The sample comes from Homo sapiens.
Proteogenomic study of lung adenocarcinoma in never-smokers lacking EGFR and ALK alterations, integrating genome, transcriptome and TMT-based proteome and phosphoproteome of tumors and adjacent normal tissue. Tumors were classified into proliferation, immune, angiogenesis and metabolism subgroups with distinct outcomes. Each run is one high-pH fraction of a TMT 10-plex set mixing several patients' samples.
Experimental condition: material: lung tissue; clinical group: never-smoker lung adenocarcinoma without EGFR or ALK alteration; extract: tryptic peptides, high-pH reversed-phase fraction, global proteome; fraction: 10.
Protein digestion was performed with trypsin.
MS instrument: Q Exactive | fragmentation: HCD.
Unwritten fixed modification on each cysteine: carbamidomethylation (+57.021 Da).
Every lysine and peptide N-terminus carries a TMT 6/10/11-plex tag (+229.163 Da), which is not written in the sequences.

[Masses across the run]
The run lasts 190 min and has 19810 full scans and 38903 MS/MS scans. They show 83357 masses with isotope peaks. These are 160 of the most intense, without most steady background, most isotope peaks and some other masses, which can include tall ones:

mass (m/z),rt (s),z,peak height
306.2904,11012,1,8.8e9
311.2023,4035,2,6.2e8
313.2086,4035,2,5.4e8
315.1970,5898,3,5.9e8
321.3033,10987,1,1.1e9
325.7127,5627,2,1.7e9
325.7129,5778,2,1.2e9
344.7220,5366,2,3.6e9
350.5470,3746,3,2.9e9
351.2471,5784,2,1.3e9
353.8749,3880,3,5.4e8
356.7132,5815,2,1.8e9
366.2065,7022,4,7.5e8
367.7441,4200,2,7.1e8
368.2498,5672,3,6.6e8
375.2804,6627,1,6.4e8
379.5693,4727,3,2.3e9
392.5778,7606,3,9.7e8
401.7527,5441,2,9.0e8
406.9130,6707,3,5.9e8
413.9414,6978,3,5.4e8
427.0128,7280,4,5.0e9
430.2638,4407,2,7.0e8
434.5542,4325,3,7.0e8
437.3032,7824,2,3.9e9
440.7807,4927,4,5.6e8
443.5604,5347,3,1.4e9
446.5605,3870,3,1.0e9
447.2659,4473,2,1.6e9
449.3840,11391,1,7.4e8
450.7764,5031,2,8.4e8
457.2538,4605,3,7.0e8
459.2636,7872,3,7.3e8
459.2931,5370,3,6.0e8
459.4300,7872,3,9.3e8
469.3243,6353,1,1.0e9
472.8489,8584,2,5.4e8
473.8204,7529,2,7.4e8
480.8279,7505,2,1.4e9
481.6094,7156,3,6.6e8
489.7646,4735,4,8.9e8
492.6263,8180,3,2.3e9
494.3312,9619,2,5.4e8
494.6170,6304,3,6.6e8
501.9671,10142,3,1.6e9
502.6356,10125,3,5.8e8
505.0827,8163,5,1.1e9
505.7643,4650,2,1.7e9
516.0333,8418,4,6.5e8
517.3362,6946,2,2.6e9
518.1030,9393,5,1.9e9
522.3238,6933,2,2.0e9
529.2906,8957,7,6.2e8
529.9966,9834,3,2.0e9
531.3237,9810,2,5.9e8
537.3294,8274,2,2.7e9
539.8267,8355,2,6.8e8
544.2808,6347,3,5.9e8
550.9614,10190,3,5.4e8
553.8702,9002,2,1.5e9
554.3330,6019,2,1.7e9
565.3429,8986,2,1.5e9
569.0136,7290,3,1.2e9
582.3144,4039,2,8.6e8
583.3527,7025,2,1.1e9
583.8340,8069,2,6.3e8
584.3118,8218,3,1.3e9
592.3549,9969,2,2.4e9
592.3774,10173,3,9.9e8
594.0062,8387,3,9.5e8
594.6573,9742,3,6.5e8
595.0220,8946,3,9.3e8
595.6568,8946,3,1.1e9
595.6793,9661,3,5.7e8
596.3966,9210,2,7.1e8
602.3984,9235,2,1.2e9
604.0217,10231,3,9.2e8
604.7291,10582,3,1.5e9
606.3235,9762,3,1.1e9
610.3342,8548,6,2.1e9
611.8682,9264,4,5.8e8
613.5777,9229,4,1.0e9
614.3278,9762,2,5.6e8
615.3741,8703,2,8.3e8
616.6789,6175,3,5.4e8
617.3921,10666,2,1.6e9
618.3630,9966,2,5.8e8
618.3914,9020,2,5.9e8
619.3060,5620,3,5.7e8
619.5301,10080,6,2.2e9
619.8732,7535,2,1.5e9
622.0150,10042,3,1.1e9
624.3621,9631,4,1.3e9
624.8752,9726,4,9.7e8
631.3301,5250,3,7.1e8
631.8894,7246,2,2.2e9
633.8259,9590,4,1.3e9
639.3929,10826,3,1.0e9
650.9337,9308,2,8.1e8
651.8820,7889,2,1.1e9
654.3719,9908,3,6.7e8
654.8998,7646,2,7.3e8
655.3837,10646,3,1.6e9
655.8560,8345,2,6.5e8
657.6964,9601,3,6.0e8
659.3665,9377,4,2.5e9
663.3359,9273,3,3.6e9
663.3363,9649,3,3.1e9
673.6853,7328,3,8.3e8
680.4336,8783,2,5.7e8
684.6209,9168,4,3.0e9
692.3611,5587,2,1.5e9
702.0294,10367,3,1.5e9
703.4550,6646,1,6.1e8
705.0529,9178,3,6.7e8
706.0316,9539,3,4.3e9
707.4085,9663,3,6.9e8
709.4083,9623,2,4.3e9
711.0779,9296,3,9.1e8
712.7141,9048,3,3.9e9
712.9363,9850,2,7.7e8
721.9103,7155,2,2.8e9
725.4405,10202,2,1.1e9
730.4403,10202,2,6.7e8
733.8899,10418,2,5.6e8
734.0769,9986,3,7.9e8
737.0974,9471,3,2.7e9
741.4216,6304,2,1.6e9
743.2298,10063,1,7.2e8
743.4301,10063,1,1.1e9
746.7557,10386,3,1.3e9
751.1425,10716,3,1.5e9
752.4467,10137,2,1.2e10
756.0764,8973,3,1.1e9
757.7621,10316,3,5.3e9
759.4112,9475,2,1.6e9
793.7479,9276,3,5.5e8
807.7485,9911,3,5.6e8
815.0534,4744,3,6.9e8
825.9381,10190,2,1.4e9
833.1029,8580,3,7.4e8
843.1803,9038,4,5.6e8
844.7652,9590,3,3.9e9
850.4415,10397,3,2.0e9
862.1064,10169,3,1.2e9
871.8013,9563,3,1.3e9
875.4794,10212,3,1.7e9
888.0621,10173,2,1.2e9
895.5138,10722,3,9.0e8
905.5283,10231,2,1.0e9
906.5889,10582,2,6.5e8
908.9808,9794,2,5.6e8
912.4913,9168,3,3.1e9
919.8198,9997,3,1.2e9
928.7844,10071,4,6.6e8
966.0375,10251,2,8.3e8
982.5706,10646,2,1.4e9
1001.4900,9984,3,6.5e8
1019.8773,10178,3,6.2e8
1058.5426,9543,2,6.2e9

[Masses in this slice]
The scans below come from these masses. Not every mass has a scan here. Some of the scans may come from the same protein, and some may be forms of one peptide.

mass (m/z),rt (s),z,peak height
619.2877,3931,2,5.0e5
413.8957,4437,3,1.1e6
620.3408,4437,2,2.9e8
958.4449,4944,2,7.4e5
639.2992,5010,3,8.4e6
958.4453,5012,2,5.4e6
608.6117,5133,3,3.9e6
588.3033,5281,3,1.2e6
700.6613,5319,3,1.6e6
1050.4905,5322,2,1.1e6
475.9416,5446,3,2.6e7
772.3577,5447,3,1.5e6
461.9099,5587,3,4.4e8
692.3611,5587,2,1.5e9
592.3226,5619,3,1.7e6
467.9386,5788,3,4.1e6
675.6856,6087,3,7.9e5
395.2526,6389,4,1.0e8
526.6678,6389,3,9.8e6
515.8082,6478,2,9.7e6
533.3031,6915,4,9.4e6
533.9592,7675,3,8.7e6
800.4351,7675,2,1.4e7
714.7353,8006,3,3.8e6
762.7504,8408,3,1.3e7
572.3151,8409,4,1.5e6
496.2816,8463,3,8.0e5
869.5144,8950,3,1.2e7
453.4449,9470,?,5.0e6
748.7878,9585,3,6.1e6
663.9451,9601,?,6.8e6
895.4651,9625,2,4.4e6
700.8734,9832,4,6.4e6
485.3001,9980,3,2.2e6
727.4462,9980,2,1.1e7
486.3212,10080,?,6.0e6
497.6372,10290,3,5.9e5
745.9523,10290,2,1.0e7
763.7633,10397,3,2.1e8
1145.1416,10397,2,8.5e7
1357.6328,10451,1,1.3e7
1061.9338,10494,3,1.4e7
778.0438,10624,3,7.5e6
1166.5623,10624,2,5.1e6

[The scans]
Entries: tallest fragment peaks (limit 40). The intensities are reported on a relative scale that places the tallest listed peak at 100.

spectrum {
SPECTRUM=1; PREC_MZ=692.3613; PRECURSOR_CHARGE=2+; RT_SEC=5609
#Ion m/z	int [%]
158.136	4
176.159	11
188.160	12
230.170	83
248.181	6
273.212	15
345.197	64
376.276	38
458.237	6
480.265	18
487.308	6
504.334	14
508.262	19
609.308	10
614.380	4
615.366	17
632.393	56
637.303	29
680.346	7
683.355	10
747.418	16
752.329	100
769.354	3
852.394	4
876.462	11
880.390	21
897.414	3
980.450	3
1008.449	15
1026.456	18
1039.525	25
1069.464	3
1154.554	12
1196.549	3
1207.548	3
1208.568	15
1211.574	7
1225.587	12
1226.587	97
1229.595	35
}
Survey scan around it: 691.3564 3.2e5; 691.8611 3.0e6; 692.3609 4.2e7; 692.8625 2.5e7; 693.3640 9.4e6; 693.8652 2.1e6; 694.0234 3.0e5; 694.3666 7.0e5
Assignments: y(1)+ +K (376.276), y(2)+ +Q (504.334), y(3)+ +Q (632.393), y(4)+ +D (747.418), y(5)+ +E (876.462), y(6)+ +Y (1039.525), b(1)+ +D (345.197), b(2)+ +Y (508.262), b(3)+ +E (637.303), b(4)+ +D (752.329), b(5)+ +Q (880.390), b(6)+ +Q (1008.449), y(2)-NH3+ (487.308), y(3)-H2O+ (614.380), y(3)-NH3+ (615.366), a(2)+ (480.265), a(3)+ (609.308), a(5)+ (852.394), a(6)+ (980.450), precursor-H2O++ (683.355), tag ion (230.170)
Potential peptides: {"DYEDQQK": "firm"}
From: Fibrinogen alpha chain (FGA, P02671)

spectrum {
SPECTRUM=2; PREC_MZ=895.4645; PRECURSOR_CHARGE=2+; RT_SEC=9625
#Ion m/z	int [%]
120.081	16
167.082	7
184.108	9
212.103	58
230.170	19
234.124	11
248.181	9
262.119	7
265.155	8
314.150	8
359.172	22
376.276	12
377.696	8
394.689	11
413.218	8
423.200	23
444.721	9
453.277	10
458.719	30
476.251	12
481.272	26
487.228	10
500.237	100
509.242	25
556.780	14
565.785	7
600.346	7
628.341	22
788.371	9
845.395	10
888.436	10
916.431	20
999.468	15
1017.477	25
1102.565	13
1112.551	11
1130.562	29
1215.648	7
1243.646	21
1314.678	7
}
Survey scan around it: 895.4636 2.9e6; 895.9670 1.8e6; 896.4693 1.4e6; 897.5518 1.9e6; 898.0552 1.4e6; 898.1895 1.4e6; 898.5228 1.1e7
Assignments: y(2)+ +FV (265.155), y(4)+ +PN (476.251), b(3)+ +GGH (481.272), b(4)+ +F (628.341), b(5)+ +C (788.371), b(6)+ +G (845.395), b(7)+ +A (916.431), b(7)++ (458.719), b(8)+ +T (1017.477), b(8)++ (509.242), b(9)+ +L (1130.562), b(9)++ (565.785), b(10)+ +I (1243.646), b(11)+ +A (1314.678), b(8)-H2O+ (999.468), b(8)-H2O++ (500.237), b(9)-H2O+ (1112.551), b(9)-H2O++ (556.780), a(3)+ (453.277), a(4)+ (600.346), a(7)+ (888.436), a(9)+ (1102.565), a(10)+ (1215.648), int. PN-CO (184.108), int. PN (212.103), int. NF-CO (234.124), int. NF (262.119), int. PNF (359.172), Imm-F (120.081), tag ion (230.170)
Potential peptides: {"GGHFCGATLIAPNFV": "firm"}
From: Neutrophil elastase (ELANE, P08246)

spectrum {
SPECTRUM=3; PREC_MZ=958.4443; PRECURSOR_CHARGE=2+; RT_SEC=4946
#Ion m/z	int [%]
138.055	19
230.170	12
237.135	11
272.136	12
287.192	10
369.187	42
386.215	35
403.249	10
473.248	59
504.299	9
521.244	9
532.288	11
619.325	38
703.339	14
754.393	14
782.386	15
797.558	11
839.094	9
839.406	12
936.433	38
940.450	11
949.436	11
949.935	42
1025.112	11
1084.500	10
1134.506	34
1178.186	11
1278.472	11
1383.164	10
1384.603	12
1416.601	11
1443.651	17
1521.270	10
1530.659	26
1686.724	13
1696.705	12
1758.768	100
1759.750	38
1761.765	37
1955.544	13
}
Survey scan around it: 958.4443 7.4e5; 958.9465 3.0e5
Assignments: y(3)+ +PRN (386.215), y(4)+ +S (473.248), y(6)+ +TE (703.339), y(11)+ (1134.506), y(13)+ +SY (1384.603), b(1)+ +G (287.192), b(4)+ +GST (532.288), b(5)+ +S (619.325), b(6)+ +Y (782.386), b(7)+ +G (839.406), b(8)+ +T (940.450), b(10)+ +GS (1084.500), b(13)+ +ETE (1443.651), b(14)+ +S (1530.659), y(2)-NH3+ (272.136), y(3)-NH3+ (369.187), a(3)+ (403.249), a(4)+ (504.299), a(6)+ (754.393), precursor-H2O++ (949.436), precursor-NH3++ (949.935), tag ion (230.170)
Potential peptides: {"GGSTSYGTGSETESPRN": "firm"}
From: Fibrinogen alpha chain (FGA, P02671)

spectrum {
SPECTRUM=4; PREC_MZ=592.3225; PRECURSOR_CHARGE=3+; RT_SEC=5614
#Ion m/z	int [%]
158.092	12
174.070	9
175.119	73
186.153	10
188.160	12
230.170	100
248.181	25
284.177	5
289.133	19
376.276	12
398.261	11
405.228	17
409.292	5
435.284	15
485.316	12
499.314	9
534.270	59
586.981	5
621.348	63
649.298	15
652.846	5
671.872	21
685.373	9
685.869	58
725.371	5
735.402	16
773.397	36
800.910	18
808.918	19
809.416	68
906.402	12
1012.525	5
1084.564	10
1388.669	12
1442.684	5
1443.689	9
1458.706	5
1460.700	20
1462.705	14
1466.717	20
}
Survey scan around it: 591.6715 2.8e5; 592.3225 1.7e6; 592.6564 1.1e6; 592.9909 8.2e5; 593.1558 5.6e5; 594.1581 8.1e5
Assignments: y(1)+ +R (175.119), y(3)+ +VM (405.228), y(4)+ +E (534.270), y(5)+ +D (649.298), y(7)+ +QE (906.402), b(2)+ +PA (398.261), b(4)++ +NK (435.284), b(5)++ +Q (499.314), b(7)++ +ED (621.348), b(8)++ +E (685.869), b(9)++ +V (735.402), y(1)-NH3+ (158.092), y(2)-NH3+ (289.133), tag ion (230.170)
Potential peptides: {"PANKQEDEVMR": "firm"}
From: Actin-related protein 2/3 complex subunit 3 (ARPC3, O15145)

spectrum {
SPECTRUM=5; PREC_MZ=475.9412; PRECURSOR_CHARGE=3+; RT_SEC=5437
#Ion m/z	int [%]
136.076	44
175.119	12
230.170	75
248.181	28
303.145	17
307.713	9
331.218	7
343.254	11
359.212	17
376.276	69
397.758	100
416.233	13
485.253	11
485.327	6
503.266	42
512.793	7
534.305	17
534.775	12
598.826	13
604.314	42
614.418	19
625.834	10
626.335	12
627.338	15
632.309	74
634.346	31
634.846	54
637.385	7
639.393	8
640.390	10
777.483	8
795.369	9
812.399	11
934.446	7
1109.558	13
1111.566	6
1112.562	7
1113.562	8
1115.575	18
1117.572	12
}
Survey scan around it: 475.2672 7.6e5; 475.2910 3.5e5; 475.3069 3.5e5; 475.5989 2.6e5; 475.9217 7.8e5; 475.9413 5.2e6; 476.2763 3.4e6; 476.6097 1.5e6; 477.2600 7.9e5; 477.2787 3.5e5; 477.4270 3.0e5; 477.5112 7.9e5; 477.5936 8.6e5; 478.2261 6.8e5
Assignments: y(1)+ +K (376.276), y(4)++ +YRV (397.758), y(7)++ +GSE (534.305), b(1)+ +E (359.212), b(2)+ +G (416.233), b(3)+ +S (503.266), b(4)+ +E (632.309), b(5)+ +Y (795.369), y(3)-NH3+ (614.418), y(3)-NH3++ (307.713), y(4)-NH3+ (777.483), b(3)-H2O+ (485.253), b(6)-NH3+ (934.446), a(1)+ (331.218), a(4)+ (604.314), Imm-Y (136.076), tag ion (230.170)
Potential peptides: {"EGSEYRVK": "firm"}
From: Rho GDP-dissociation inhibitor 2 (ARHGDIB, P52566)

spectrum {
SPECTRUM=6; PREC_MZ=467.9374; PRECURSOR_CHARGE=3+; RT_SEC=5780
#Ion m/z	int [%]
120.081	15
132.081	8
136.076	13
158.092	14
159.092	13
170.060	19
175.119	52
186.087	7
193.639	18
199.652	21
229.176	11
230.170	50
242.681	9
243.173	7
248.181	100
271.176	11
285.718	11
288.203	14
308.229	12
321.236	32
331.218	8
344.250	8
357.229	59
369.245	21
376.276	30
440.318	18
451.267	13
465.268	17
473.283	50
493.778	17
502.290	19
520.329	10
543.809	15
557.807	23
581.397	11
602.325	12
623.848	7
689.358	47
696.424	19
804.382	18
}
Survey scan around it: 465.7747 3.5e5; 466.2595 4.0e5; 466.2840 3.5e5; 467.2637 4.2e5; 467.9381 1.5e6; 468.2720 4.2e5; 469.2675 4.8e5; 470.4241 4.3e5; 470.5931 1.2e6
Assignments: y(1)+ +R (175.119), y(2)+ +L (288.203), y(4)+ +GQ (473.283), y(5)+ +E (602.325), y(6)+ +S (689.358), y(7)+ +D (804.382), b(1)++ +R (193.639), b(2)++ +V (243.173), b(4)++ +LD (357.229), b(6)++ +SE (465.268), b(7)++ +G (493.778), b(8)++ +Q (557.807), y(1)-NH3+ (158.092), y(2)-NH3+ (271.176), b(3)-NH3+ (581.397), b(4)-NH3+ (696.424), int. GQ (186.087), tag ion (230.170)
Potential peptides: {"RVLDSEGQLR": "firm"}
From: EMILIN-1 (EMILIN1, Q9Y6C2)

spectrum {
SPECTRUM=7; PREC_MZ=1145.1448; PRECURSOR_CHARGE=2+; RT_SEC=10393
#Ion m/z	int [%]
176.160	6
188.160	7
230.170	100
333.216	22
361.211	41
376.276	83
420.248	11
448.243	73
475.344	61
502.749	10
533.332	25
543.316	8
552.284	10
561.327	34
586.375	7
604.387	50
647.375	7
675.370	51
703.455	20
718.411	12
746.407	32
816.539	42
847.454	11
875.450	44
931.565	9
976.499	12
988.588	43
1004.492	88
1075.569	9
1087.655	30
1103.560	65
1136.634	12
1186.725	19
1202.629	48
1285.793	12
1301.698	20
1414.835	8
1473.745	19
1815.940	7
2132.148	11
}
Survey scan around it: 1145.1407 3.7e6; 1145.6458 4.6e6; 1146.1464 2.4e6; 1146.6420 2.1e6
Assignments: y(1)+ +K (376.276), y(2)+ +V (475.344), y(3)+ +E (604.387), y(4)+ +V (703.455), y(5)+ +L (816.539), y(6)+ +D (931.565), y(7)+ +G (988.588), y(8)+ +V (1087.655), y(9)+ +V (1186.725), y(10)+ +V (1285.793), y(11)+ +E (1414.835), b(1)+ +M (361.211), b(2)+ +S (448.243), b(3)+ +I (561.327), b(4)+ +N (675.370), b(5)+ +A (746.407), b(6)+ +E (875.450), b(7)+ +E (1004.492), b(8)+ +V (1103.560), b(9)+ +V (1202.629), b(10)+ +V (1301.698), b(12)+ +GD (1473.745), y(3)-H2O+ (586.375), b(3)-H2O+ (543.316), a(1)+ (333.216), a(2)+ (420.248), a(3)+ (533.332), a(4)+ (647.375), a(5)+ (718.411), a(6)+ (847.454), a(7)+ (976.499), a(8)+ (1075.569), precursor-NH3++ (1136.634), tag ion (230.170)
Potential peptides: {"MSINAEEVVVGDLVEVK": "firm"}
From: Sodium/potassium-transporting ATPase subunit alpha-1 (ATP1A1, P05023)

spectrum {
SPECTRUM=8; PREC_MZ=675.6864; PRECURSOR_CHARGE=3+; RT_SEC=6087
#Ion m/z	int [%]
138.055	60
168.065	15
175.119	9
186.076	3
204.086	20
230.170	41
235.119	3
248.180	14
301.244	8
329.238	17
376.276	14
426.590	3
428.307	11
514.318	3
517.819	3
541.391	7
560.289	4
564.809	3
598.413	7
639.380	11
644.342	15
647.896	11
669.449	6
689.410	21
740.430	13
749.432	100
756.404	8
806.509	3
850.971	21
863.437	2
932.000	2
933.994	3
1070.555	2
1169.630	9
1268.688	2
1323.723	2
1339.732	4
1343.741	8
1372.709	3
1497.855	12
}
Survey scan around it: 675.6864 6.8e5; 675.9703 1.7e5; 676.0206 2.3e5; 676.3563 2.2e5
Assignments: y(1)+ +R (175.119), b(1)+ +V (329.238), b(2)+ +V (428.307), b(3)+ +L (541.391), b(4)+ +G (598.413), b(5)+ +A (669.449), b(6)+ +H (806.509), a(1)+ (301.244), ox HexNAc fragment (138.055), ox HexNAc-2H2O (168.065), ox HexNAc-H2O (186.076), ox HexNAc (204.086), Y0++ (647.896), Y1++ (749.432), Y2++ (850.971), Y3++ (932.000), Y1+ (1497.855), tag ion (230.170)
Potential peptides: {"VVLGAHN[Glycan:HexNAc2Hex2]LSR": "good"}
From: Neutrophil elastase (ELANE, P08246)

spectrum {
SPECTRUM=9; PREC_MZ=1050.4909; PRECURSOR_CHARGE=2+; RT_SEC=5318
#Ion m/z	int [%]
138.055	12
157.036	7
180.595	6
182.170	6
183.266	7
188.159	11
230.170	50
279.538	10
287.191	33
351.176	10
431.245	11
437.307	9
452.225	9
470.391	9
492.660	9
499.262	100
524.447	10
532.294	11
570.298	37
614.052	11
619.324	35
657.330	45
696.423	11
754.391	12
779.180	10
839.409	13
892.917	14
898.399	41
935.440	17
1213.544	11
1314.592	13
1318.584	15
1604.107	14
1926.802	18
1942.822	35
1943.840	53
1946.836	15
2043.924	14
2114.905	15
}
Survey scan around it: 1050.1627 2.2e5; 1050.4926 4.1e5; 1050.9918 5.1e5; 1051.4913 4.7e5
Against scan 3, the neutral mass is about 184.09 Da heavier. The peaks in common include scan 3's b(1)+, b(4)+, b(5)+ and b(7)+. Shifted by that mass: that scan's y(3)+ to 570.298 (y(5)+ here), y(4)+ to 657.330 (y(6)+ here), y(11)+ to 1318.584 (y(13)+ here).
Assignments: y(5)+ (570.298), y(6)+ +S (657.330), y(13)+ (1318.584), b(1)+ +G (287.191), b(3)+ +GS (431.245), b(4)+ +T (532.294), b(5)+ +S (619.324), b(7)+ +YG (839.409), b(11)+ (1213.544), b(12)+ +T (1314.592), tag ion (230.170)
Potential peptides: {"GGSTSYGTGSETESPRNPS": "firm"}
From: Fibrinogen alpha chain (FGA, P02671)

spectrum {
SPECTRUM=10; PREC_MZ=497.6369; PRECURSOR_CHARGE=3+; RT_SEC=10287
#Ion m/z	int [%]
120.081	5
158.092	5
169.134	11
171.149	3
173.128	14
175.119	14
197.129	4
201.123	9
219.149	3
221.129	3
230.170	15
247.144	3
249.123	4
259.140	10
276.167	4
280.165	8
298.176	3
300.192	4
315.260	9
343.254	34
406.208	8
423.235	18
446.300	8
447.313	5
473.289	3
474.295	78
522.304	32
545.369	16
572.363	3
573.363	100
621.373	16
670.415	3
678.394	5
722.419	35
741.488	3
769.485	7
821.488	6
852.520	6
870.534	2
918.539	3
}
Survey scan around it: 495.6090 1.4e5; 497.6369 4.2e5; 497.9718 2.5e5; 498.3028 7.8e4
Assignments: y(1)+ +R (175.119), y(2)+ +T (276.167), y(3)+ +F (423.235), y(4)+ +V (522.304), y(5)+ +V (621.373), y(6)+ +T (722.419), y(7)+ +V (821.488), y(8)+ +P (918.539), b(1)+ +L (343.254), b(2)+ +M (474.295), b(3)+ +V (573.363), b(4)+ +P (670.415), b(5)+ +V (769.485), b(6)+ +T (870.534), y(1)-NH3+ (158.092), y(2)-NH3+ (259.140), y(3)-NH3+ (406.208), b(6)-H2O+ (852.520), a(1)+ (315.260), a(2)+ (446.300), a(3)+ (545.369), a(5)+ (741.488), int. VP-CO (169.134), int. VT-CO (173.128), int. VP (197.129), int. VT (201.123), int. VF-CO (219.149), int. FT-CO (221.129), int. VF (247.144), int. FT (249.123), int. PVT-H2O (280.165), int. PVT (298.176), int. VTV (300.192), Imm-F (120.081), tag ion (230.170)
Potential peptides: {"LMVPVTVVFTR": "firm"}
From: GPI-anchor transamidase component PIGS (PIGS, Q96S52)

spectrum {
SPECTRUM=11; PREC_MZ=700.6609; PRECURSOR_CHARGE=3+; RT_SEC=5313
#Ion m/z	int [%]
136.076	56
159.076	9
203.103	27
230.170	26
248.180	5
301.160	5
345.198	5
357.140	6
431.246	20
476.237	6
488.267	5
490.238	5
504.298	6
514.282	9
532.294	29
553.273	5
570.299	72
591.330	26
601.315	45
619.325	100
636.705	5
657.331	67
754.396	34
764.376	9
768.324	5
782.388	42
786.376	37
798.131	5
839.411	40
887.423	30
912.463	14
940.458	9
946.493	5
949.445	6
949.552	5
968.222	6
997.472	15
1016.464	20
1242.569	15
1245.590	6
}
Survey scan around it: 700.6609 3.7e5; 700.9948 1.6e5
Same neutral mass as scan 9, at another charge and at about the same time. The peaks in common include that scan's b(3)+, b(4)+, b(5)+, b(7)+, y(5)+ and y(6)+.
Assignments: y(2)+ +PS (203.103), y(5)+ +PRN (570.299), y(6)+ +S (657.331), y(7)+ +E (786.376), y(8)+ +T (887.423), y(9)+ +E (1016.464), b(3)+ +GGS (431.246), b(4)+ +T (532.294), b(5)+ +S (619.325), b(6)+ +Y (782.388), b(7)+ +G (839.411), b(8)+ +T (940.458), b(9)+ +G (997.472), b(17)++ (949.445), y(5)-NH3+ (553.273), b(4)-H2O+ (514.282), b(5)-H2O+ (601.315), b(6)-H2O+ (764.376), a(4)+ (504.298), a(5)+ (591.330), a(6)+ (754.396), a(8)+ (912.463), int. GT (159.076), Imm-Y (136.076), tag ion (230.170)
Potential peptides: {"GGSTSYGTGSETESPRNPS": "firm"}
From: Fibrinogen alpha chain (FGA, P02671)

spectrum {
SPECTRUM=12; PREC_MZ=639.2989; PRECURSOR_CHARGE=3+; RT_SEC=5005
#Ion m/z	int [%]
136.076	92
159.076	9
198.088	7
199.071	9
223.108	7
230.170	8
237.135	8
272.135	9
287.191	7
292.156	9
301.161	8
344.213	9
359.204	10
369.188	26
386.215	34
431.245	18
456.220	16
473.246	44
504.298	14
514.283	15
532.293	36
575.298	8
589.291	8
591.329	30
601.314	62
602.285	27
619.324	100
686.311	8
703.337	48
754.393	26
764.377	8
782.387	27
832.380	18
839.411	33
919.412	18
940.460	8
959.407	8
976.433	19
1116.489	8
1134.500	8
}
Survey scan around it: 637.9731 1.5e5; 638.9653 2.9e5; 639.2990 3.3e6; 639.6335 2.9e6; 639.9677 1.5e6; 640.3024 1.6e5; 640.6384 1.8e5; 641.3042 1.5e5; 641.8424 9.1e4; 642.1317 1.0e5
The same neutral mass as scan 3, at another charge. Shared peaks include scan 3's b(5)+, b(6)+, b(7)+, b(8)+, y(3)+, y(4)+, y(6)+ and y(11)+.
Assignments: y(3)+ +PRN (386.215), y(4)+ +S (473.246), y(5)+ +E (602.285), y(6)+ +T (703.337), y(7)+ +E (832.380), y(8)+ +S (919.412), y(9)+ +G (976.433), y(11)+ +GT (1134.500), b(1)+ +G (287.191), b(2)+ +G (344.213), b(3)+ +S (431.245), b(4)+ +T (532.293), b(5)+ +S (619.324), b(6)+ +Y (782.387), b(7)+ +G (839.411), b(8)+ +T (940.460), y(2)-NH3+ (272.135), y(3)-NH3+ (369.188), y(4)-NH3+ (456.220), y(6)-NH3+ (686.311), y(9)-NH3+ (959.407), y(11)-H2O+ (1116.489), b(4)-H2O+ (514.283), b(5)-H2O+ (601.314), b(6)-H2O+ (764.377), a(4)+ (504.298), a(5)+ (591.329), a(6)+ (754.393), int. GT (159.076), Imm-Y (136.076), tag ion (230.170)
Potential peptides: {"GGSTSYGTGSETESPRN": "firm"}
From: Fibrinogen alpha chain (FGA, P02671)

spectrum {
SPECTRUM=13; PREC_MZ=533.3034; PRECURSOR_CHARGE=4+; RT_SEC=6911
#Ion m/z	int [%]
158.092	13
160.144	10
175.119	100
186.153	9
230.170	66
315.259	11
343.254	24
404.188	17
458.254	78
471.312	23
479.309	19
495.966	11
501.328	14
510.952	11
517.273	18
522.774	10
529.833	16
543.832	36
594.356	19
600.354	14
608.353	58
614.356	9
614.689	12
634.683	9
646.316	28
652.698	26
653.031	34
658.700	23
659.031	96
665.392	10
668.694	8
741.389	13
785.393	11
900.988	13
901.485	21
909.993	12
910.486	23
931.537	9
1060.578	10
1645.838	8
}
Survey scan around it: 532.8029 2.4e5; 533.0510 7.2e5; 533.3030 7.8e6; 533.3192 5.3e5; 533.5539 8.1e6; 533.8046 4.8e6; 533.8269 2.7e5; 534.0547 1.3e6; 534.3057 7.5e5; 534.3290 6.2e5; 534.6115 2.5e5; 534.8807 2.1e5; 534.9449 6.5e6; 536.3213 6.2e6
Assignments: y(1)+ +R (175.119), y(3)+ +ND (404.188), y(4)+ +L (517.273), y(5)+ +E (646.316), y(7)++ +LR (458.254), y(8)++ +E (522.774), y(10)+++ +KE (510.952), b(1)+ +L (343.254), b(2)+ +Q (471.312), b(3)+ +E (600.354), b(4)++ +K (479.309), b(5)++ +E (543.832), b(6)++ +E (608.353), b(11)+++ (614.356), b(12)+++ +D (652.698), y(1)-NH3+ (158.092), y(6)-NH3+ (785.393), a(1)+ (315.259), tag ion (230.170), b(11)+++ iso1 (614.689), b(12)+++ iso1 (653.031)
Potential peptides: {"LQEKEELRELNDR": "firm"}
From: Lamin-B1 (LMNB1, P20700) (or a close relative)

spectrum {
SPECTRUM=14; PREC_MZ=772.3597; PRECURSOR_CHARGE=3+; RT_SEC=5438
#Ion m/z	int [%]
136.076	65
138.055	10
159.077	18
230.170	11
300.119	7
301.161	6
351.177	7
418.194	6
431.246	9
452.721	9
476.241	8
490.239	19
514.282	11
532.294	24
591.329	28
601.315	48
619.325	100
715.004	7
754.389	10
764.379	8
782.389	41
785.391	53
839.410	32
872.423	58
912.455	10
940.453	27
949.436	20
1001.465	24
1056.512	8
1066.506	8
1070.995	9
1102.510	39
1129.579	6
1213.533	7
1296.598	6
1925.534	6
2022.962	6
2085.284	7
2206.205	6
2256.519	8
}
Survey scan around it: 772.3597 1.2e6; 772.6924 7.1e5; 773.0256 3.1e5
Relative to scan 9, this peptide measures about 215.09 Da heavier. The peaks in common include scan 9's b(3)+, b(4)+, b(5)+ and b(7)+. Shifted by that mass: scan 9's y(5)+ to 785.391 (y(8)+ here), y(6)+ to 872.423 (y(9)+ here).
Assignments: y(5)+ (418.194), y(8)+ +PRN (785.391), y(9)+ +S (872.423), y(10)+ +E (1001.465), y(11)+ +T (1102.510), b(3)+ +GGS (431.246), b(4)+ +T (532.294), b(5)+ +S (619.325), b(6)+ +Y (782.389), b(7)+ +G (839.410), b(8)+ +T (940.453), b(17)++ (949.436), b(4)-H2O+ (514.282), b(5)-H2O+ (601.315), b(6)-H2O+ (764.379), b(10)-H2O+ (1066.506), b(12)-H2O+ (1296.598), a(5)+ (591.329), a(6)+ (754.389), int. GT (159.077), Imm-Y (136.076), tag ion (230.170)
Potential peptides: {"GGSTSYGTGSETESPRNPSSAG": "firm"}
From: Fibrinogen alpha chain (FGA, P02671)

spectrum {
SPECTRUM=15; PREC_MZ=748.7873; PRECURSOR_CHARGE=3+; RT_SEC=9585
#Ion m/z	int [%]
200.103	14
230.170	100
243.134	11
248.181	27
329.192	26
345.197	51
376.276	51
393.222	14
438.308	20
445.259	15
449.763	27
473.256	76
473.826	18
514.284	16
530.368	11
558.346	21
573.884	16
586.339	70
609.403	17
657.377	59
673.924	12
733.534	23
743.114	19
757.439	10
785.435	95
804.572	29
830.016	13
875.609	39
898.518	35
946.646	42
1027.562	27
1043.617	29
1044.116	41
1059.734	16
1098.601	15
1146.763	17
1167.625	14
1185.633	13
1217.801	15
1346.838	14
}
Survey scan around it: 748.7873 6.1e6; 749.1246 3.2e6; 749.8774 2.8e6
Assignments: y(1)+ +K (376.276), y(2)+ +K (733.534), y(3)+ +A (804.572), y(4)+ +A (875.609), y(4)++ (438.308), y(5)+ +A (946.646), y(5)++ (473.826), y(6)+ +L (1059.734), y(6)++ (530.368), y(7)+ +S (1146.763), y(7)++ (573.884), y(8)+ +A (1217.801), y(8)++ (609.403), y(9)+ +E (1346.838), y(9)++ (673.924), y(12)++ +AQL (830.016), b(1)+ +D (345.197), b(2)+ +Q (473.256), b(3)+ +I (586.339), b(4)+ +A (657.377), b(5)+ +Q (785.435), b(6)+ +L (898.518), b(7)+ +E (1027.562), b(8)+ +A (1098.601), b(9)+ +S (1185.633), b(9)-H2O+ (1167.625), a(2)+ (445.259), a(3)+ (558.346), a(5)+ (757.439), precursor-NH3+++ (743.114), int. AQ (200.103), int. LE (243.134), tag ion (230.170)
Potential peptides: {"DQIAQLEASLAAAKK": "firm"}
From: Lamin-B1 (LMNB1, P20700)

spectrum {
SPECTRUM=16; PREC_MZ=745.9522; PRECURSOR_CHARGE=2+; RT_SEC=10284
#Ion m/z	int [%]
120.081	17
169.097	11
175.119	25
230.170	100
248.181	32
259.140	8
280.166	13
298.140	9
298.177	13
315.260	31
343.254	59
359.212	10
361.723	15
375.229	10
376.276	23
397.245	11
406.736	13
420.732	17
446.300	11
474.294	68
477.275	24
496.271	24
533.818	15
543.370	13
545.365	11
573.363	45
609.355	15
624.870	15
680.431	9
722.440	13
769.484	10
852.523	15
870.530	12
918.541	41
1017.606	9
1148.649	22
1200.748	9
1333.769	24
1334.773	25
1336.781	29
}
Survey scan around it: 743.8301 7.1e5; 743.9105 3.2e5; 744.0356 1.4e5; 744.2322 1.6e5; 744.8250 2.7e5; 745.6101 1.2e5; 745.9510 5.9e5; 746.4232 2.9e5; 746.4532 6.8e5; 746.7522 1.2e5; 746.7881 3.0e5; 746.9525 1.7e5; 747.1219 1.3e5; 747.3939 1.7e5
The same neutral mass as scan 10, in a different charge state and at about the same time. The peaks in common include scan 10's b(1)+, b(2)+, b(3)+, b(5)+, b(6)+, y(1)+ and y(8)+.
Assignments: y(1)+ +R (175.119), y(8)+ (918.541), y(9)+ +V (1017.606), y(10)+ +M (1148.649), b(1)+ +L (343.254), b(2)+ +M (474.294), b(3)+ +V (573.363), b(5)+ +PV (769.484), b(6)+ +T (870.530), y(2)-NH3+ (259.140), b(6)-H2O+ (852.523), a(1)+ (315.260), a(2)+ (446.300), a(3)+ (545.365), int. PVT-H2O (280.166), int. PVT (298.177), int. VPVT (397.245), Imm-F (120.081), tag ion (230.170)
Potential peptides: {"LMVPVTVVFTR": "firm"}
From: GPI-anchor transamidase component PIGS (PIGS, Q96S52)

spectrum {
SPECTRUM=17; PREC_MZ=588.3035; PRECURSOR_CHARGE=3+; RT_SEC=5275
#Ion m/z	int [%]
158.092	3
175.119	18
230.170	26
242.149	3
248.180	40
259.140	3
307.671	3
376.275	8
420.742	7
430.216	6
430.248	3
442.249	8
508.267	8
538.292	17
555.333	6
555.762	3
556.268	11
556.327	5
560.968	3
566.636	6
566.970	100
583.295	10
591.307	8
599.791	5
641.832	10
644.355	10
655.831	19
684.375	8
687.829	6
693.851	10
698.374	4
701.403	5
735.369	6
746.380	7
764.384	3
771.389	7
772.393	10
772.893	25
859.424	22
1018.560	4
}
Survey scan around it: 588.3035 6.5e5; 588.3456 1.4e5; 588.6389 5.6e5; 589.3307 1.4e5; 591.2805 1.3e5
Assignments: y(1)+ +R (175.119), y(7)+ (746.380), y(8)+ +P[Oxidation] (859.424), y(8)++ (430.216), y(9)++ +R (508.267), y(12)++ +ELE (693.851), b(10)++ (687.829), y(1)-NH3+ (158.092), y(2)-NH3+ (259.140), b(2)-CH4SO+ (442.249), b(3)-CH4SO+ (555.333), b(4)-CH4SO+ (684.375), b(11)-H2O++ (735.369), precursor-CH4SO+++ (566.970), tag ion (230.170)
Potential peptides: {"M[Oxidation]ELERP[Oxidation]GGNEITR": "good"}
From: Fibrinogen alpha chain (FGA, P02671)

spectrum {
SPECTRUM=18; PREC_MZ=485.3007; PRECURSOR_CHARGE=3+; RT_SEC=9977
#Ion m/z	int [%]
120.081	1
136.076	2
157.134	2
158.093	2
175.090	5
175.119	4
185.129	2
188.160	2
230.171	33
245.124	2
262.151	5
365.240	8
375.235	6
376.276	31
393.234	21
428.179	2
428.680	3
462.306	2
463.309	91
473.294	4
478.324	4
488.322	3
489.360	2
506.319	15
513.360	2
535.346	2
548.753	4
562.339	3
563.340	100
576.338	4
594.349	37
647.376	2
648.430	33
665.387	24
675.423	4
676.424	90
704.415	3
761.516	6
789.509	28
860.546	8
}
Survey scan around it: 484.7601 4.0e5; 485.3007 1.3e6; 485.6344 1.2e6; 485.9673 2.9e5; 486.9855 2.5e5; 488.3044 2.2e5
Assignments: y(1)+ +K (376.276), y(2)+ +S (463.309), y(3)+ +M (594.349), y(4)+ +A (665.387), b(1)+ +Y (393.234), b(2)+ +L (506.319), b(3)+ +G (563.340), b(4)+ +L (676.424), b(5)+ +L (789.509), b(6)+ +A (860.546), y(3)-H2O+ (576.338), y(4)-H2O+ (647.376), a(1)+ (365.240), a(2)+ (478.324), a(3)+ (535.346), a(4)+ (648.430), a(5)+ (761.516), int. LA-CO (157.134), int. LA (185.129), Imm-Y (136.076), tag ion (230.171)
Potential peptides: {"YLGLLAMSK": "firm"}
From: AP-3 complex subunit delta-1 (AP3D1, O14617)

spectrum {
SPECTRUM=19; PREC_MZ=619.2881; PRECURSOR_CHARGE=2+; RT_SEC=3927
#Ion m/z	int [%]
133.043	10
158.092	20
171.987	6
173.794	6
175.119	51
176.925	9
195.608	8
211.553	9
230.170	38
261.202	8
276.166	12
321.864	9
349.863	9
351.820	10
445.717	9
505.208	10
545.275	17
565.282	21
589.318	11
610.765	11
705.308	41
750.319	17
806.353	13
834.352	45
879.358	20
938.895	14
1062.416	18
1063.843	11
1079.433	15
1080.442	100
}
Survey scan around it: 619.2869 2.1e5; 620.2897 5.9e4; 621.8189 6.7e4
Assignments: y(1)+ +R (175.119), y(2)+ +T (276.166), y(6)+ (750.319), y(7)+ +E (879.358), b(3)+ +EEG (545.275), b(4)+ +C (705.308), b(5)+ +E (834.352), y(1)-NH3+ (158.092), a(5)+ (806.353), Imm-C(cam) (133.043), tag ion (230.170)
Potential peptides: {"EEGCEQTR": "firm"}
From: Kallikrein-11 (KLK11, Q9UBX7)

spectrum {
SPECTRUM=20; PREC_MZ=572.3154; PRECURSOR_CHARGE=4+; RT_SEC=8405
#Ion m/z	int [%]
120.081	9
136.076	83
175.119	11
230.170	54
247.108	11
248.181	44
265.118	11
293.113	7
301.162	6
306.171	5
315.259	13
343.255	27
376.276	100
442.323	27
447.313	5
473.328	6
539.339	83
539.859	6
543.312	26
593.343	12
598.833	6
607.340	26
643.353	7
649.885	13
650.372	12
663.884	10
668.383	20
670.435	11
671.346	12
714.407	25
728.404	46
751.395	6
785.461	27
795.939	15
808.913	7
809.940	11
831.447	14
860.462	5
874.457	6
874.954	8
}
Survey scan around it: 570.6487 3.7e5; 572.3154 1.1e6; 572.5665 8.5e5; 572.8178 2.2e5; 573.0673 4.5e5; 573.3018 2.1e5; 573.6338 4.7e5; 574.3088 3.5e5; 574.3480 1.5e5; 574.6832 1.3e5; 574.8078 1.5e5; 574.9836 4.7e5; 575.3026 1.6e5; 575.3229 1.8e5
Assignments: y(1)+ +K (376.276), y(2)+ +Y (539.339), y(3)+ +E (668.383), y(4)+ +Y (831.447), y(10)++ (751.395), y(11)++ +D (808.913), b(1)+ +L (343.255), b(2)+ +V (442.323), b(4)+ +EV (670.435), b(5)+ +D (785.461), b(8)++ +SGR (543.312), b(9)++ +Q (607.340), b(10)++ +I (663.884), b(11)++ +E (728.404), b(12)++ +Y (809.940), b(13)++ +E (874.457), y(3)-H2O+ (650.372), b(9)-NH3++ (598.833), a(1)+ (315.259), int. EY-CO (265.118), int. EY (293.113), int. SGR (301.162), Imm-Y (136.076), tag ion (230.170), b(13)++ iso1 (874.954)
Potential peptides: {"LVEVDSGRQIEYEYK": "firm"}
From: Lamin-B1 (LMNB1, P20700)

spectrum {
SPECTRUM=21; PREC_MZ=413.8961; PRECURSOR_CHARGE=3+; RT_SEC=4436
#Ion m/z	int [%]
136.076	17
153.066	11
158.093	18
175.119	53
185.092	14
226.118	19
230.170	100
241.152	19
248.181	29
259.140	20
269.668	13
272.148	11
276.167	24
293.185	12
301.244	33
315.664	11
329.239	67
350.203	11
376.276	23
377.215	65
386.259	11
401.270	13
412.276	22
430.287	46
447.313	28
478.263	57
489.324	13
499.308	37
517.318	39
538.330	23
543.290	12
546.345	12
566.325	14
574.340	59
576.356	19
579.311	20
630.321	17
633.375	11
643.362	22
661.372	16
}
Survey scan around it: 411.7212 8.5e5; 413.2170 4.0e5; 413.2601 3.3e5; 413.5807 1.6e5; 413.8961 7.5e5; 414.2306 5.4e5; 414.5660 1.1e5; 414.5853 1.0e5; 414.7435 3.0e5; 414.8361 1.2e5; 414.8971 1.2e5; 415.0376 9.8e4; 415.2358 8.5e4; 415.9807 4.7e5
Assignments: y(1)+ +R (175.119), y(2)+ +T (276.167), y(3)+ +T (377.215), y(4)+ +T (478.263), y(5)+ +T (579.311), b(1)+ +V (329.239), b(2)+ +T (430.287), b(3)+ +S (517.318), b(4)+ +G (574.340), b(5)+ +S (661.372), y(1)-NH3+ (158.093), y(2)-NH3+ (259.140), b(2)-H2O+ (412.276), b(3)-H2O+ (499.308), b(5)-H2O+ (643.362), a(1)+ (301.244), a(3)+ (489.324), a(4)+ (546.345), a(5)+ (633.375), tag ion (230.170)
Potential peptides: {"VTSGSTTTTR": "firm"}
From: Fibrinogen alpha chain (FGA, P02671)

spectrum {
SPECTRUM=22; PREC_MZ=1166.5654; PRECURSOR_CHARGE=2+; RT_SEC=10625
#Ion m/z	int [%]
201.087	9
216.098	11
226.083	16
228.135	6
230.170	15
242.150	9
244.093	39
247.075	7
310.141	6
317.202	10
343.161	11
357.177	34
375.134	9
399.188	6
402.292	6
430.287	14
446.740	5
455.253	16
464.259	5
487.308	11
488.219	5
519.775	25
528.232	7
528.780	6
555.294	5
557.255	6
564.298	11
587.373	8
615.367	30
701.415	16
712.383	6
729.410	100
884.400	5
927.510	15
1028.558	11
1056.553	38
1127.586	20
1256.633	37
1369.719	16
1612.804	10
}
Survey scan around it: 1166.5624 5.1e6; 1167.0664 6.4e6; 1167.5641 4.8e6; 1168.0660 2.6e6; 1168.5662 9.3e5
Assignments: b(1)+ +S (317.202), b(2)+ +L (430.287), b(3)+ +G (487.308), b(4)+ +Q (615.367), b(5)+ +N (729.410), b(7)+ +PT (927.510), b(8)+ +E (1056.553), b(9)+ +A (1127.586), b(10)+ +E (1256.633), b(11)+ +L (1369.719), b(13)+ +QD (1612.804), b(5)-NH3+ (712.383), a(2)+ (402.292), a(4)+ (587.373), a(5)+ (701.415), a(8)+ (1028.558), int. EA (201.087), int. QD-CO (216.098), int. IN (228.135), int. LQ (242.150), int. QD (244.093), int. DM (247.075), int. NEV (343.161), int. LQD (357.177), int. QDM (375.134), int. PTEA (399.188), int. LQDM (488.219), int. PTEAE (528.232), tag ion (230.170)
Potential peptides: {"SLGQNPTEAELQDMINEVD": "firm"}
From: Calmodulin-1 (CALM1, P0DP23)

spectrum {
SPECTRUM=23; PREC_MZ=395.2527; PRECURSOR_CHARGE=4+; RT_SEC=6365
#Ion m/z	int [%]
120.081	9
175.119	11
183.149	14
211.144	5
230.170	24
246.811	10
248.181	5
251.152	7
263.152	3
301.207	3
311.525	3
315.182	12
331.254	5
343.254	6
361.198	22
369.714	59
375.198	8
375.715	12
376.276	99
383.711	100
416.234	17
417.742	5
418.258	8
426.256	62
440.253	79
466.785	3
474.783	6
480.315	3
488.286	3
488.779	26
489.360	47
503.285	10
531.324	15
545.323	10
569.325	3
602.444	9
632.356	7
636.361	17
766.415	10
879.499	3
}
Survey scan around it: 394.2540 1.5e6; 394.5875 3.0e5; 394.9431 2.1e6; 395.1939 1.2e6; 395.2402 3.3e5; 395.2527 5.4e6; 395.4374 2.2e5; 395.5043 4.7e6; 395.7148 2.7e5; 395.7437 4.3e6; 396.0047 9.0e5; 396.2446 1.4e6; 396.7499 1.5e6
Assignments: y(1)+ +K (376.276), y(2)+ +I (489.360), y(3)+ +L (602.444), b(2)++ +DR (251.152), b(3)++ +Q (315.182), b(4)+ +H (766.415), b(4)++ (383.711), b(5)+ +L (879.499), b(5)++ (440.253), b(6)++ +P (488.779), b(7)++ +L (545.323), b(4)-NH3++ (375.198), int. LP-CO (183.149), int. LP (211.144), tag ion (230.170)
Potential peptides: {"DRQHLPLIK": "firm"}
From: Fibrinogen alpha chain (FGA, P02671)

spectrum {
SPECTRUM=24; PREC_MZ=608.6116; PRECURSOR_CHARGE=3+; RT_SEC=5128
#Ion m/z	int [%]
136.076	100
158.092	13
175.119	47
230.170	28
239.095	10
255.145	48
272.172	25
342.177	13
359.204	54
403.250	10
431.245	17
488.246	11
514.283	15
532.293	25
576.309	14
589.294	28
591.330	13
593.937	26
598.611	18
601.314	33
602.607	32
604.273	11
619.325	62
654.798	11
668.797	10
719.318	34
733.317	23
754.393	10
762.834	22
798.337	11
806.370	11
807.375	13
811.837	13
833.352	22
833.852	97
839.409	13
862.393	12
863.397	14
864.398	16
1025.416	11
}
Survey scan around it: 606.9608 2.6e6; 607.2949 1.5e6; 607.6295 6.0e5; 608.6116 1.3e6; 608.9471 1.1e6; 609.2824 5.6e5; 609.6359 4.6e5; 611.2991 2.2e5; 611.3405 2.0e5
Against scan 3, the neutral mass is about 92.06 Da lighter. The peaks in common include scan 3's b(4)+, b(5)+ and b(7)+.
Assignments: y(1)+ +R (175.119), y(2)+ +P (272.172), y(3)+ +S (359.204), y(4)+ +E (488.246), y(5)+ +T (589.294), b(3)+ +GGS (431.245), b(4)+ +T (532.293), b(5)+ +S (619.325), b(7)+ +YG (839.409), y(1)-NH3+ (158.092), y(2)-NH3+ (255.145), y(3)-NH3+ (342.177), y(10)-NH3+ (1025.416), b(4)-H2O+ (514.283), b(5)-H2O+ (601.314), a(3)+ (403.250), a(5)+ (591.330), precursor-H2O+++ (602.607), Imm-Y (136.076), tag ion (230.170)
Potential peptides: {"GGSTSYGTGSETESPR with a sodium ion in place of a proton (+21.982 Da); the site is not settled": "good"}
From: Fibrinogen alpha chain (FGA, P02671)

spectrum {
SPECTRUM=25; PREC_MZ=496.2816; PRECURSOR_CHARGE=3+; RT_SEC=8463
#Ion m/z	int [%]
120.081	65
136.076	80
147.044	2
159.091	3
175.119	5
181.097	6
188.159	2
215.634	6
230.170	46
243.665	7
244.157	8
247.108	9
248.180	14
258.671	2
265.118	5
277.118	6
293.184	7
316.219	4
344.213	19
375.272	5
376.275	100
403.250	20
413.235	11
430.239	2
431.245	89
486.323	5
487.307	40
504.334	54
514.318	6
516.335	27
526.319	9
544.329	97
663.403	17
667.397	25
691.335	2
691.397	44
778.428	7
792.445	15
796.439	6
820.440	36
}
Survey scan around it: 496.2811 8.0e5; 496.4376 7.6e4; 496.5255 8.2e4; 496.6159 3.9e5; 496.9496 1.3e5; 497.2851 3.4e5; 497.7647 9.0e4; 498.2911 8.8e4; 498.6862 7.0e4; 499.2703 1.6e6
Assignments: y(1)+ +K (376.275), y(2)+ +Q (504.334), y(3)+ +Y (667.397), y(4)+ +E (796.439), b(1)+ +N (344.213), b(2)+ +S (431.245), b(3)+ +L (544.329), b(4)+ +F (691.397), b(5)+ +E (820.440), y(2)-H2O+ (486.323), y(2)-NH3+ (487.307), y(2)-NH3++ (244.157), y(4)-H2O+ (778.428), b(2)-H2O+ (413.235), b(3)-H2O+ (526.319), a(1)+ (316.219), a(2)+ (403.250), a(3)+ (516.335), a(4)+ (663.403), a(5)+ (792.445), int. FE (277.118), Imm-F (120.081), Imm-Y (136.076), tag ion (230.170)
Potential peptides: {"NSLFEYQK": "firm"}
From: Fibrinogen alpha chain (FGA, P02671)

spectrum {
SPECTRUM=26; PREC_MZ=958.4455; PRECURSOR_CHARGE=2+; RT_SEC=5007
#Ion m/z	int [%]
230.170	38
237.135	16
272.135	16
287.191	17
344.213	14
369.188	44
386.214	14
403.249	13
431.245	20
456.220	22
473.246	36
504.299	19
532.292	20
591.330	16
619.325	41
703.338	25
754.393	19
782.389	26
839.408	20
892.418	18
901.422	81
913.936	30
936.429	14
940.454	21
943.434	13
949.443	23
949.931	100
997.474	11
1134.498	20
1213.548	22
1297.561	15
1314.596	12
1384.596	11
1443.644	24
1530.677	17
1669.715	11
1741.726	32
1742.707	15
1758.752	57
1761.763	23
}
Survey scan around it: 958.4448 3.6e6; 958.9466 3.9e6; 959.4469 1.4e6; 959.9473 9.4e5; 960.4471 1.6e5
The same neutral mass as scan 12, at another charge and at about the same time. Recurring here: scan 12's b(5)+, b(6)+, b(7)+, b(8)+, y(3)+, y(4)+, y(6)+ and y(11)+.
Assignments: y(3)+ +PRN (386.214), y(4)+ +S (473.246), y(6)+ +TE (703.338), y(11)+ (1134.498), y(12)+ +Y (1297.561), y(13)+ +S (1384.596), b(1)+ +G (287.191), b(2)+ +G (344.213), b(3)+ +S (431.245), b(4)+ +T (532.292), b(5)+ +S (619.325), b(6)+ +Y (782.389), b(7)+ +G (839.408), b(8)+ +T (940.454), b(9)+ +G (997.474), b(11)+ +SE (1213.548), b(12)+ +T (1314.596), b(13)+ +E (1443.644), b(14)+ +S (1530.677), b(16)++ +PR (892.418), y(2)-NH3+ (272.135), y(3)-NH3+ (369.188), y(4)-NH3+ (456.220), a(3)+ (403.249), a(4)+ (504.299), a(5)+ (591.330), a(6)+ (754.393), precursor-H2O++ (949.443), precursor-NH3++ (949.931), tag ion (230.170)
Potential peptides: {"GGSTSYGTGSETESPRN": "firm"}
From: Fibrinogen alpha chain (FGA, P02671)

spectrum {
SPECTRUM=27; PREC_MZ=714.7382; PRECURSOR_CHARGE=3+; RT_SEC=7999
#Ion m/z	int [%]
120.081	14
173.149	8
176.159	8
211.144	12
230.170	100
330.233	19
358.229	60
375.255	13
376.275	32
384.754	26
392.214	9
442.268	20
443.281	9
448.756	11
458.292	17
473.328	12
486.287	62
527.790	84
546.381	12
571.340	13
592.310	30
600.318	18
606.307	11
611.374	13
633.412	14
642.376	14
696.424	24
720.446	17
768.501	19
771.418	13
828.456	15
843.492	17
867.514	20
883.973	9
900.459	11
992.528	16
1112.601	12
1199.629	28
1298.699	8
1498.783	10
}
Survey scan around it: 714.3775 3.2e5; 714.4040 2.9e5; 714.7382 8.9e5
Assignments: y(1)+ +K (376.275), y(2)+ +P (473.328), b(10)+ (1112.601), b(15)++ (883.973), tag ion (230.170)
Potential peptides: {"PGGDATVTIAHRYTPK": "speculative", "QATLEGLQEVVGRLQDR isolated at M+1": "speculative"}
The fragments do not clearly separate these candidates.

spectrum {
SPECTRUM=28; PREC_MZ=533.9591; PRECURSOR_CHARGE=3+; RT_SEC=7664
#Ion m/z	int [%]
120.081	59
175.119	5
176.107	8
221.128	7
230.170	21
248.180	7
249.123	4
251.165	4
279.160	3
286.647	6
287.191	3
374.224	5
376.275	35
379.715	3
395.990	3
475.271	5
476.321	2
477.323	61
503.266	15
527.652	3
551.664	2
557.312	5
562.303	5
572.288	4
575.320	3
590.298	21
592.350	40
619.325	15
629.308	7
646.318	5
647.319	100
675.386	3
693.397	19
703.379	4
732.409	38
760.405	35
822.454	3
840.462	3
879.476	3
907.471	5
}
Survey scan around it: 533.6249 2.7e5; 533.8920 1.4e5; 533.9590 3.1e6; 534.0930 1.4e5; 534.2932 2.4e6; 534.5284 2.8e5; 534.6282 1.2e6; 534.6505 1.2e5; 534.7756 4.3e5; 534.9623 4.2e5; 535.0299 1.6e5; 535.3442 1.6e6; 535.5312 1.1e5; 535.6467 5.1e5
Assignments: y(1)+ +K (376.275), y(2)+ +T (477.323), y(3)+ +N[Deamidated] (592.350), y(4)+ +T (693.397), y(5)+ +F (840.462), b(1)+ +G (287.191), b(2)+ +S (374.224), b(3)+ +E (503.266), b(4)+ +S (590.298), b(5)+ +G (647.319), b(6)+ +I (760.405), b(7)+ +F (907.471), y(3)-NH3+ (575.320), y(4)-H2O+ (675.386), y(5)-H2O+ (822.454), b(4)-H2O+ (572.288), b(5)-H2O+ (629.308), a(3)+ (475.271), a(4)+ (562.303), a(5)+ (619.325), a(6)+ (732.409), a(7)+ (879.476), int. FT-CO (221.128), int. FT (249.123), Imm-F (120.081), tag ion (230.170)
Potential peptides: {"GSESGIFTN[Deamidated]TK": "firm"}
From: Fibrinogen alpha chain (FGA, P02671)

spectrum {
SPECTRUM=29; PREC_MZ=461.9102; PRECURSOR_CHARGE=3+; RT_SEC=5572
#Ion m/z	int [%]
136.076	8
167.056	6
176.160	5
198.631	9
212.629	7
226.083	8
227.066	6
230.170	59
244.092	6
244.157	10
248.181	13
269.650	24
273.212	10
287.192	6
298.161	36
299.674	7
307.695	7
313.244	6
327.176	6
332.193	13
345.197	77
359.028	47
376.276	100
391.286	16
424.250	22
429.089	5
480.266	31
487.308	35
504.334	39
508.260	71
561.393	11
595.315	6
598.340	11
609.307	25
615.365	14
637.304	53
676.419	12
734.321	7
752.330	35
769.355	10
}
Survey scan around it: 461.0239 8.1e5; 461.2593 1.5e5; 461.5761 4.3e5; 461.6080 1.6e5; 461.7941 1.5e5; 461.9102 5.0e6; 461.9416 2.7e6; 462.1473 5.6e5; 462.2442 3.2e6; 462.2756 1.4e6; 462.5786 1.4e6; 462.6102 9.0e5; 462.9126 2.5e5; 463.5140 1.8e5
The same neutral mass as scan 1, at another charge. Shared peaks include that scan's b(1)+, b(2)+, b(3)+, b(4)+, y(1)+ and y(2)+.
Assignments: y(1)+ +K (376.276), y(2)+ +Q (504.334), b(1)+ +D (345.197), b(2)+ +Y (508.260), b(3)+ +E (637.304), b(4)+ +D (752.330), y(2)-NH3+ (487.308), y(2)-NH3++ (244.157), y(3)-NH3+ (615.365), b(4)-H2O+ (734.321), a(2)+ (480.266), a(3)+ (609.307), int. DQ (244.092), Imm-Y (136.076), tag ion (230.170)
Potential peptides: {"DYEDQQK": "firm"}
From: Fibrinogen alpha chain (FGA, P02671)

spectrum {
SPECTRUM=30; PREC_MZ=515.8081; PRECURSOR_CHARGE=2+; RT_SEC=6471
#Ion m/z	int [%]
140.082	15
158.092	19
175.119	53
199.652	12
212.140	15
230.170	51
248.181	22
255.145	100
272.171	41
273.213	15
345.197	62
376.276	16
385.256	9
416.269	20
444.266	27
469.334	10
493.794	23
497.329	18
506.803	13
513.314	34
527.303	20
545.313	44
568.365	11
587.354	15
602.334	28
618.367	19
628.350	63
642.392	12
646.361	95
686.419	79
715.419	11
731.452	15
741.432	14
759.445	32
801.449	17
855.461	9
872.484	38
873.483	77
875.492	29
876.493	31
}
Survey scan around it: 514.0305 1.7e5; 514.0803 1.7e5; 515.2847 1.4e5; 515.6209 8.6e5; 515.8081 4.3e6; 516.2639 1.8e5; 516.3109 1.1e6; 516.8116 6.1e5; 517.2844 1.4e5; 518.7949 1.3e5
Assignments: y(1)+ +R (175.119), y(2)+ +P (272.171), y(3)+ +L (385.256), y(5)+ +TT (587.354), y(6)+ +V (686.419), b(1)+ +D (345.197), b(2)+ +V (444.266), b(3)+ +T (545.313), b(4)+ +T (646.361), b(5)+ +L (759.445), y(1)-NH3+ (158.092), y(2)-NH3+ (255.145), b(3)-H2O+ (527.303), b(4)-H2O+ (628.350), b(5)-H2O+ (741.432), a(2)+ (416.269), a(4)+ (618.367), a(5)+ (731.452), precursor-H2O++ (506.803), tag ion (230.170)
Potential peptides: {"DVTTLPR": "firm"}
From: Nicastrin (NCSTN, Q92542)

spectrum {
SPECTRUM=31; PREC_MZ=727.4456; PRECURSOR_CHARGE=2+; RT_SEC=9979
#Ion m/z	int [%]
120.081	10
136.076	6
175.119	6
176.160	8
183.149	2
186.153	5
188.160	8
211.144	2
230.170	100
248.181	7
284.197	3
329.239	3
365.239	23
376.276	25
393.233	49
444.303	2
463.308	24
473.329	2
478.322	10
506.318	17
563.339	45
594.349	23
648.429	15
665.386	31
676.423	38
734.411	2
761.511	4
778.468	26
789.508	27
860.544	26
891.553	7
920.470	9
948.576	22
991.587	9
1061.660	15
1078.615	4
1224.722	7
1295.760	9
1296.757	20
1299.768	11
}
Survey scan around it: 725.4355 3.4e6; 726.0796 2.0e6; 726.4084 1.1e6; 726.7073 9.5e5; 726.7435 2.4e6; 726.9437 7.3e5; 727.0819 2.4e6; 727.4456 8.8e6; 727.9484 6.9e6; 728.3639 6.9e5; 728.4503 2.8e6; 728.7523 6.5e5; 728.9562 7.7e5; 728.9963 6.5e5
Same neutral mass as scan 18, in a different charge state and at about the same time. Shared peaks include scan 18's b(3)+, b(4)+, b(5)+, b(6)+, y(1)+, y(2)+, y(3)+ and y(4)+.
Assignments: y(1)+ +K (376.276), y(2)+ +S (463.308), y(3)+ +M (594.349), y(4)+ +A (665.386), y(5)+ +L (778.468), y(6)+ +L (891.553), y(7)+ +G (948.576), y(8)+ +L (1061.660), b(1)+ +Y (393.233), b(2)+ +L (506.318), b(3)+ +G (563.339), b(4)+ +L (676.423), b(5)+ +L (789.508), b(6)+ +A (860.544), b(7)+ +M (991.587), b(8)+ +S (1078.615), a(1)+ (365.239), a(2)+ (478.322), a(4)+ (648.429), a(5)+ (761.511), int. LGL (284.197), Imm-Y (136.076), tag ion (230.170)
Potential peptides: {"YLGLLAMSK": "firm"}
From: AP-3 complex subunit delta-1 (AP3D1, O14617)

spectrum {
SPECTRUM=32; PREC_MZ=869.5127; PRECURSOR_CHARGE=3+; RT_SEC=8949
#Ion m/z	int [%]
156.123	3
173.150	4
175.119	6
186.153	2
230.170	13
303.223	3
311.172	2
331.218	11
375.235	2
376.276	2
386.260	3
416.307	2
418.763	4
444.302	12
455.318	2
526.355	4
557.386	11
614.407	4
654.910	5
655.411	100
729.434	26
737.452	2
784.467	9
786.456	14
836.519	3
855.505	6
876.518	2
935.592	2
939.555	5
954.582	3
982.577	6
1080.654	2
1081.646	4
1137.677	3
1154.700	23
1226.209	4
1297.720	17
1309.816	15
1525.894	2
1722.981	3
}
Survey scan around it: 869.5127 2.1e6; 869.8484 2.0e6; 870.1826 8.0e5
Assignments: y(1)+ +R (175.119), y(3)+ +VT (375.235), y(7)+ (784.467), y(8)+ +A (855.505), y(10)+ +PK (1309.816), y(10)++ (655.411), y(12)+ +TD (1525.894), y(16)++ (939.555), b(1)+ +T (331.218), b(2)+ +L (444.302), b(3)+ +L (557.386), b(4)+ +G (614.407), b(5)+ +D (729.434), b(6)+ +G (786.456), b(8)+ +PV (982.577), b(9)+ +V (1081.646), b(11)+ +TD (1297.720), b(13)++ +PK (876.518), a(1)+ (303.223), a(2)+ (416.307), a(8)+ (954.582), int. PNV (311.172), int. PK (455.318), int. PKA (526.355), int. PKAPN (737.452), int. PKAPNV (836.519), tag ion (230.170)
Potential peptides: {"TLLGDGPVVTDPKAPNVVVTR": "firm"}
From: Rho GDP-dissociation inhibitor 2 (ARHGDIB, P52566)

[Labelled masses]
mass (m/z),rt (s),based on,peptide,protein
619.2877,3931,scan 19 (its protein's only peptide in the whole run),EEGCEQTR,KLK11 (rests on one peptide)
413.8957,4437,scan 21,VTSGSTTTTR,FGA
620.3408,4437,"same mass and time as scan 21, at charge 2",VTSGSTTTTR,FGA
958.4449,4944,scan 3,GGSTSYGTGSETESPRN,FGA
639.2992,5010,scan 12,GGSTSYGTGSETESPRN,FGA
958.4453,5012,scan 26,GGSTSYGTGSETESPRN,FGA
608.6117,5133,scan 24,"GGSTSYGTGSETESPR, carrying a sodium ion in place of a proton (+21.982 Da) at an undetermined site",FGA
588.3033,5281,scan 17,M[Oxidation]ELERP[Oxidation]GGNEITR,FGA
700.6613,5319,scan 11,GGSTSYGTGSETESPRNPS,FGA
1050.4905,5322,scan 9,GGSTSYGTGSETESPRNPS,FGA
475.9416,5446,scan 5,EGSEYRVK,ARHGDIB
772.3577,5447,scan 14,GGSTSYGTGSETESPRNPSSAG,FGA
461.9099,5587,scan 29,DYEDQQK,FGA
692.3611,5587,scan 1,DYEDQQK,FGA
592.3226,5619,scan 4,PANKQEDEVMR,ARPC3
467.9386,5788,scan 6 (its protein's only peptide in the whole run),RVLDSEGQLR,EMILIN1 (rests on one peptide)
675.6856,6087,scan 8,VVLGAHN[Glycan:HexNAc2Hex2]LSR,ELANE
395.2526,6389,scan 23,DRQHLPLIK,FGA
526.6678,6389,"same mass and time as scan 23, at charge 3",DRQHLPLIK,FGA
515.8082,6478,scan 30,DVTTLPR,NCSTN
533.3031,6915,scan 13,LQEKEELRELNDR,LMNB1 (or a close relative)
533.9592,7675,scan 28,GSESGIFTN[Deamidated]TK,FGA
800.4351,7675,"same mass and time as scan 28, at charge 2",GSESGIFTN[Deamidated]TK,FGA
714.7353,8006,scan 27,PGGDATVTIAHRYTPK (only a guess),-
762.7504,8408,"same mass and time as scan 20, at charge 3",LVEVDSGRQIEYEYK,LMNB1
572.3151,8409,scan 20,LVEVDSGRQIEYEYK,LMNB1
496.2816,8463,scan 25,NSLFEYQK,FGA
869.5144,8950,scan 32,TLLGDGPVVTDPKAPNVVVTR,ARHGDIB
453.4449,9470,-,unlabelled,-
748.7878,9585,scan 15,DQIAQLEASLAAAKK,LMNB1
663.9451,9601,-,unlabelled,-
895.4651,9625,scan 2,GGHFCGATLIAPNFV,ELANE
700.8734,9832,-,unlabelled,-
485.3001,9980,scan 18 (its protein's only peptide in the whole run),YLGLLAMSK,AP3D1 (rests on one peptide)
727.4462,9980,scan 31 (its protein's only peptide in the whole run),YLGLLAMSK,AP3D1 (rests on one peptide)
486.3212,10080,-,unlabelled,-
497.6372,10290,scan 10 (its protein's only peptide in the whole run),LMVPVTVVFTR,PIGS (rests on one peptide)
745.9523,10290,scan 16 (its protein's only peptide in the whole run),LMVPVTVVFTR,PIGS (rests on one peptide)
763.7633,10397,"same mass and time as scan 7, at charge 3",MSINAEEVVVGDLVEVK,ATP1A1
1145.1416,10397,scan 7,MSINAEEVVVGDLVEVK,ATP1A1
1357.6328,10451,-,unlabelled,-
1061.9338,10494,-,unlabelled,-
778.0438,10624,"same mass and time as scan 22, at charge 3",SLGQNPTEAELQDMINEVD,CALM1
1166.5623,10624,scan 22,SLGQNPTEAELQDMINEVD,CALM1

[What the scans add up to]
- Scans 1, 3, 9, 11, 12, 14, 17, 21, 23, 24, 25, 26, 28 and 29: 10 peptides of Fibrinogen alpha chain (FGA, P02671). These scans cover residues 90-97, 196-202, 217-225, 259-293, 449-458 and 548-558 of its 866 residues.
- Scans 2 and 8: 2 peptides of Neutrophil elastase (ELANE, P08246). These scans cover residues 51-65 and 82-91 of its 267 residues.
- Scans 5 and 32: 2 peptides of Rho GDP-dissociation inhibitor 2 (ARHGDIB, P52566). These scans cover residues 51-71 and 103-110 of its 201 residues.
- Scans 13, 15 and 20: 3 peptides of Lamin-B1 (LMNB1, P20700). These scans cover residues 30-42, 168-182 and 227-241 of its 586 residues. 1 of the peptides could also come from a close relative.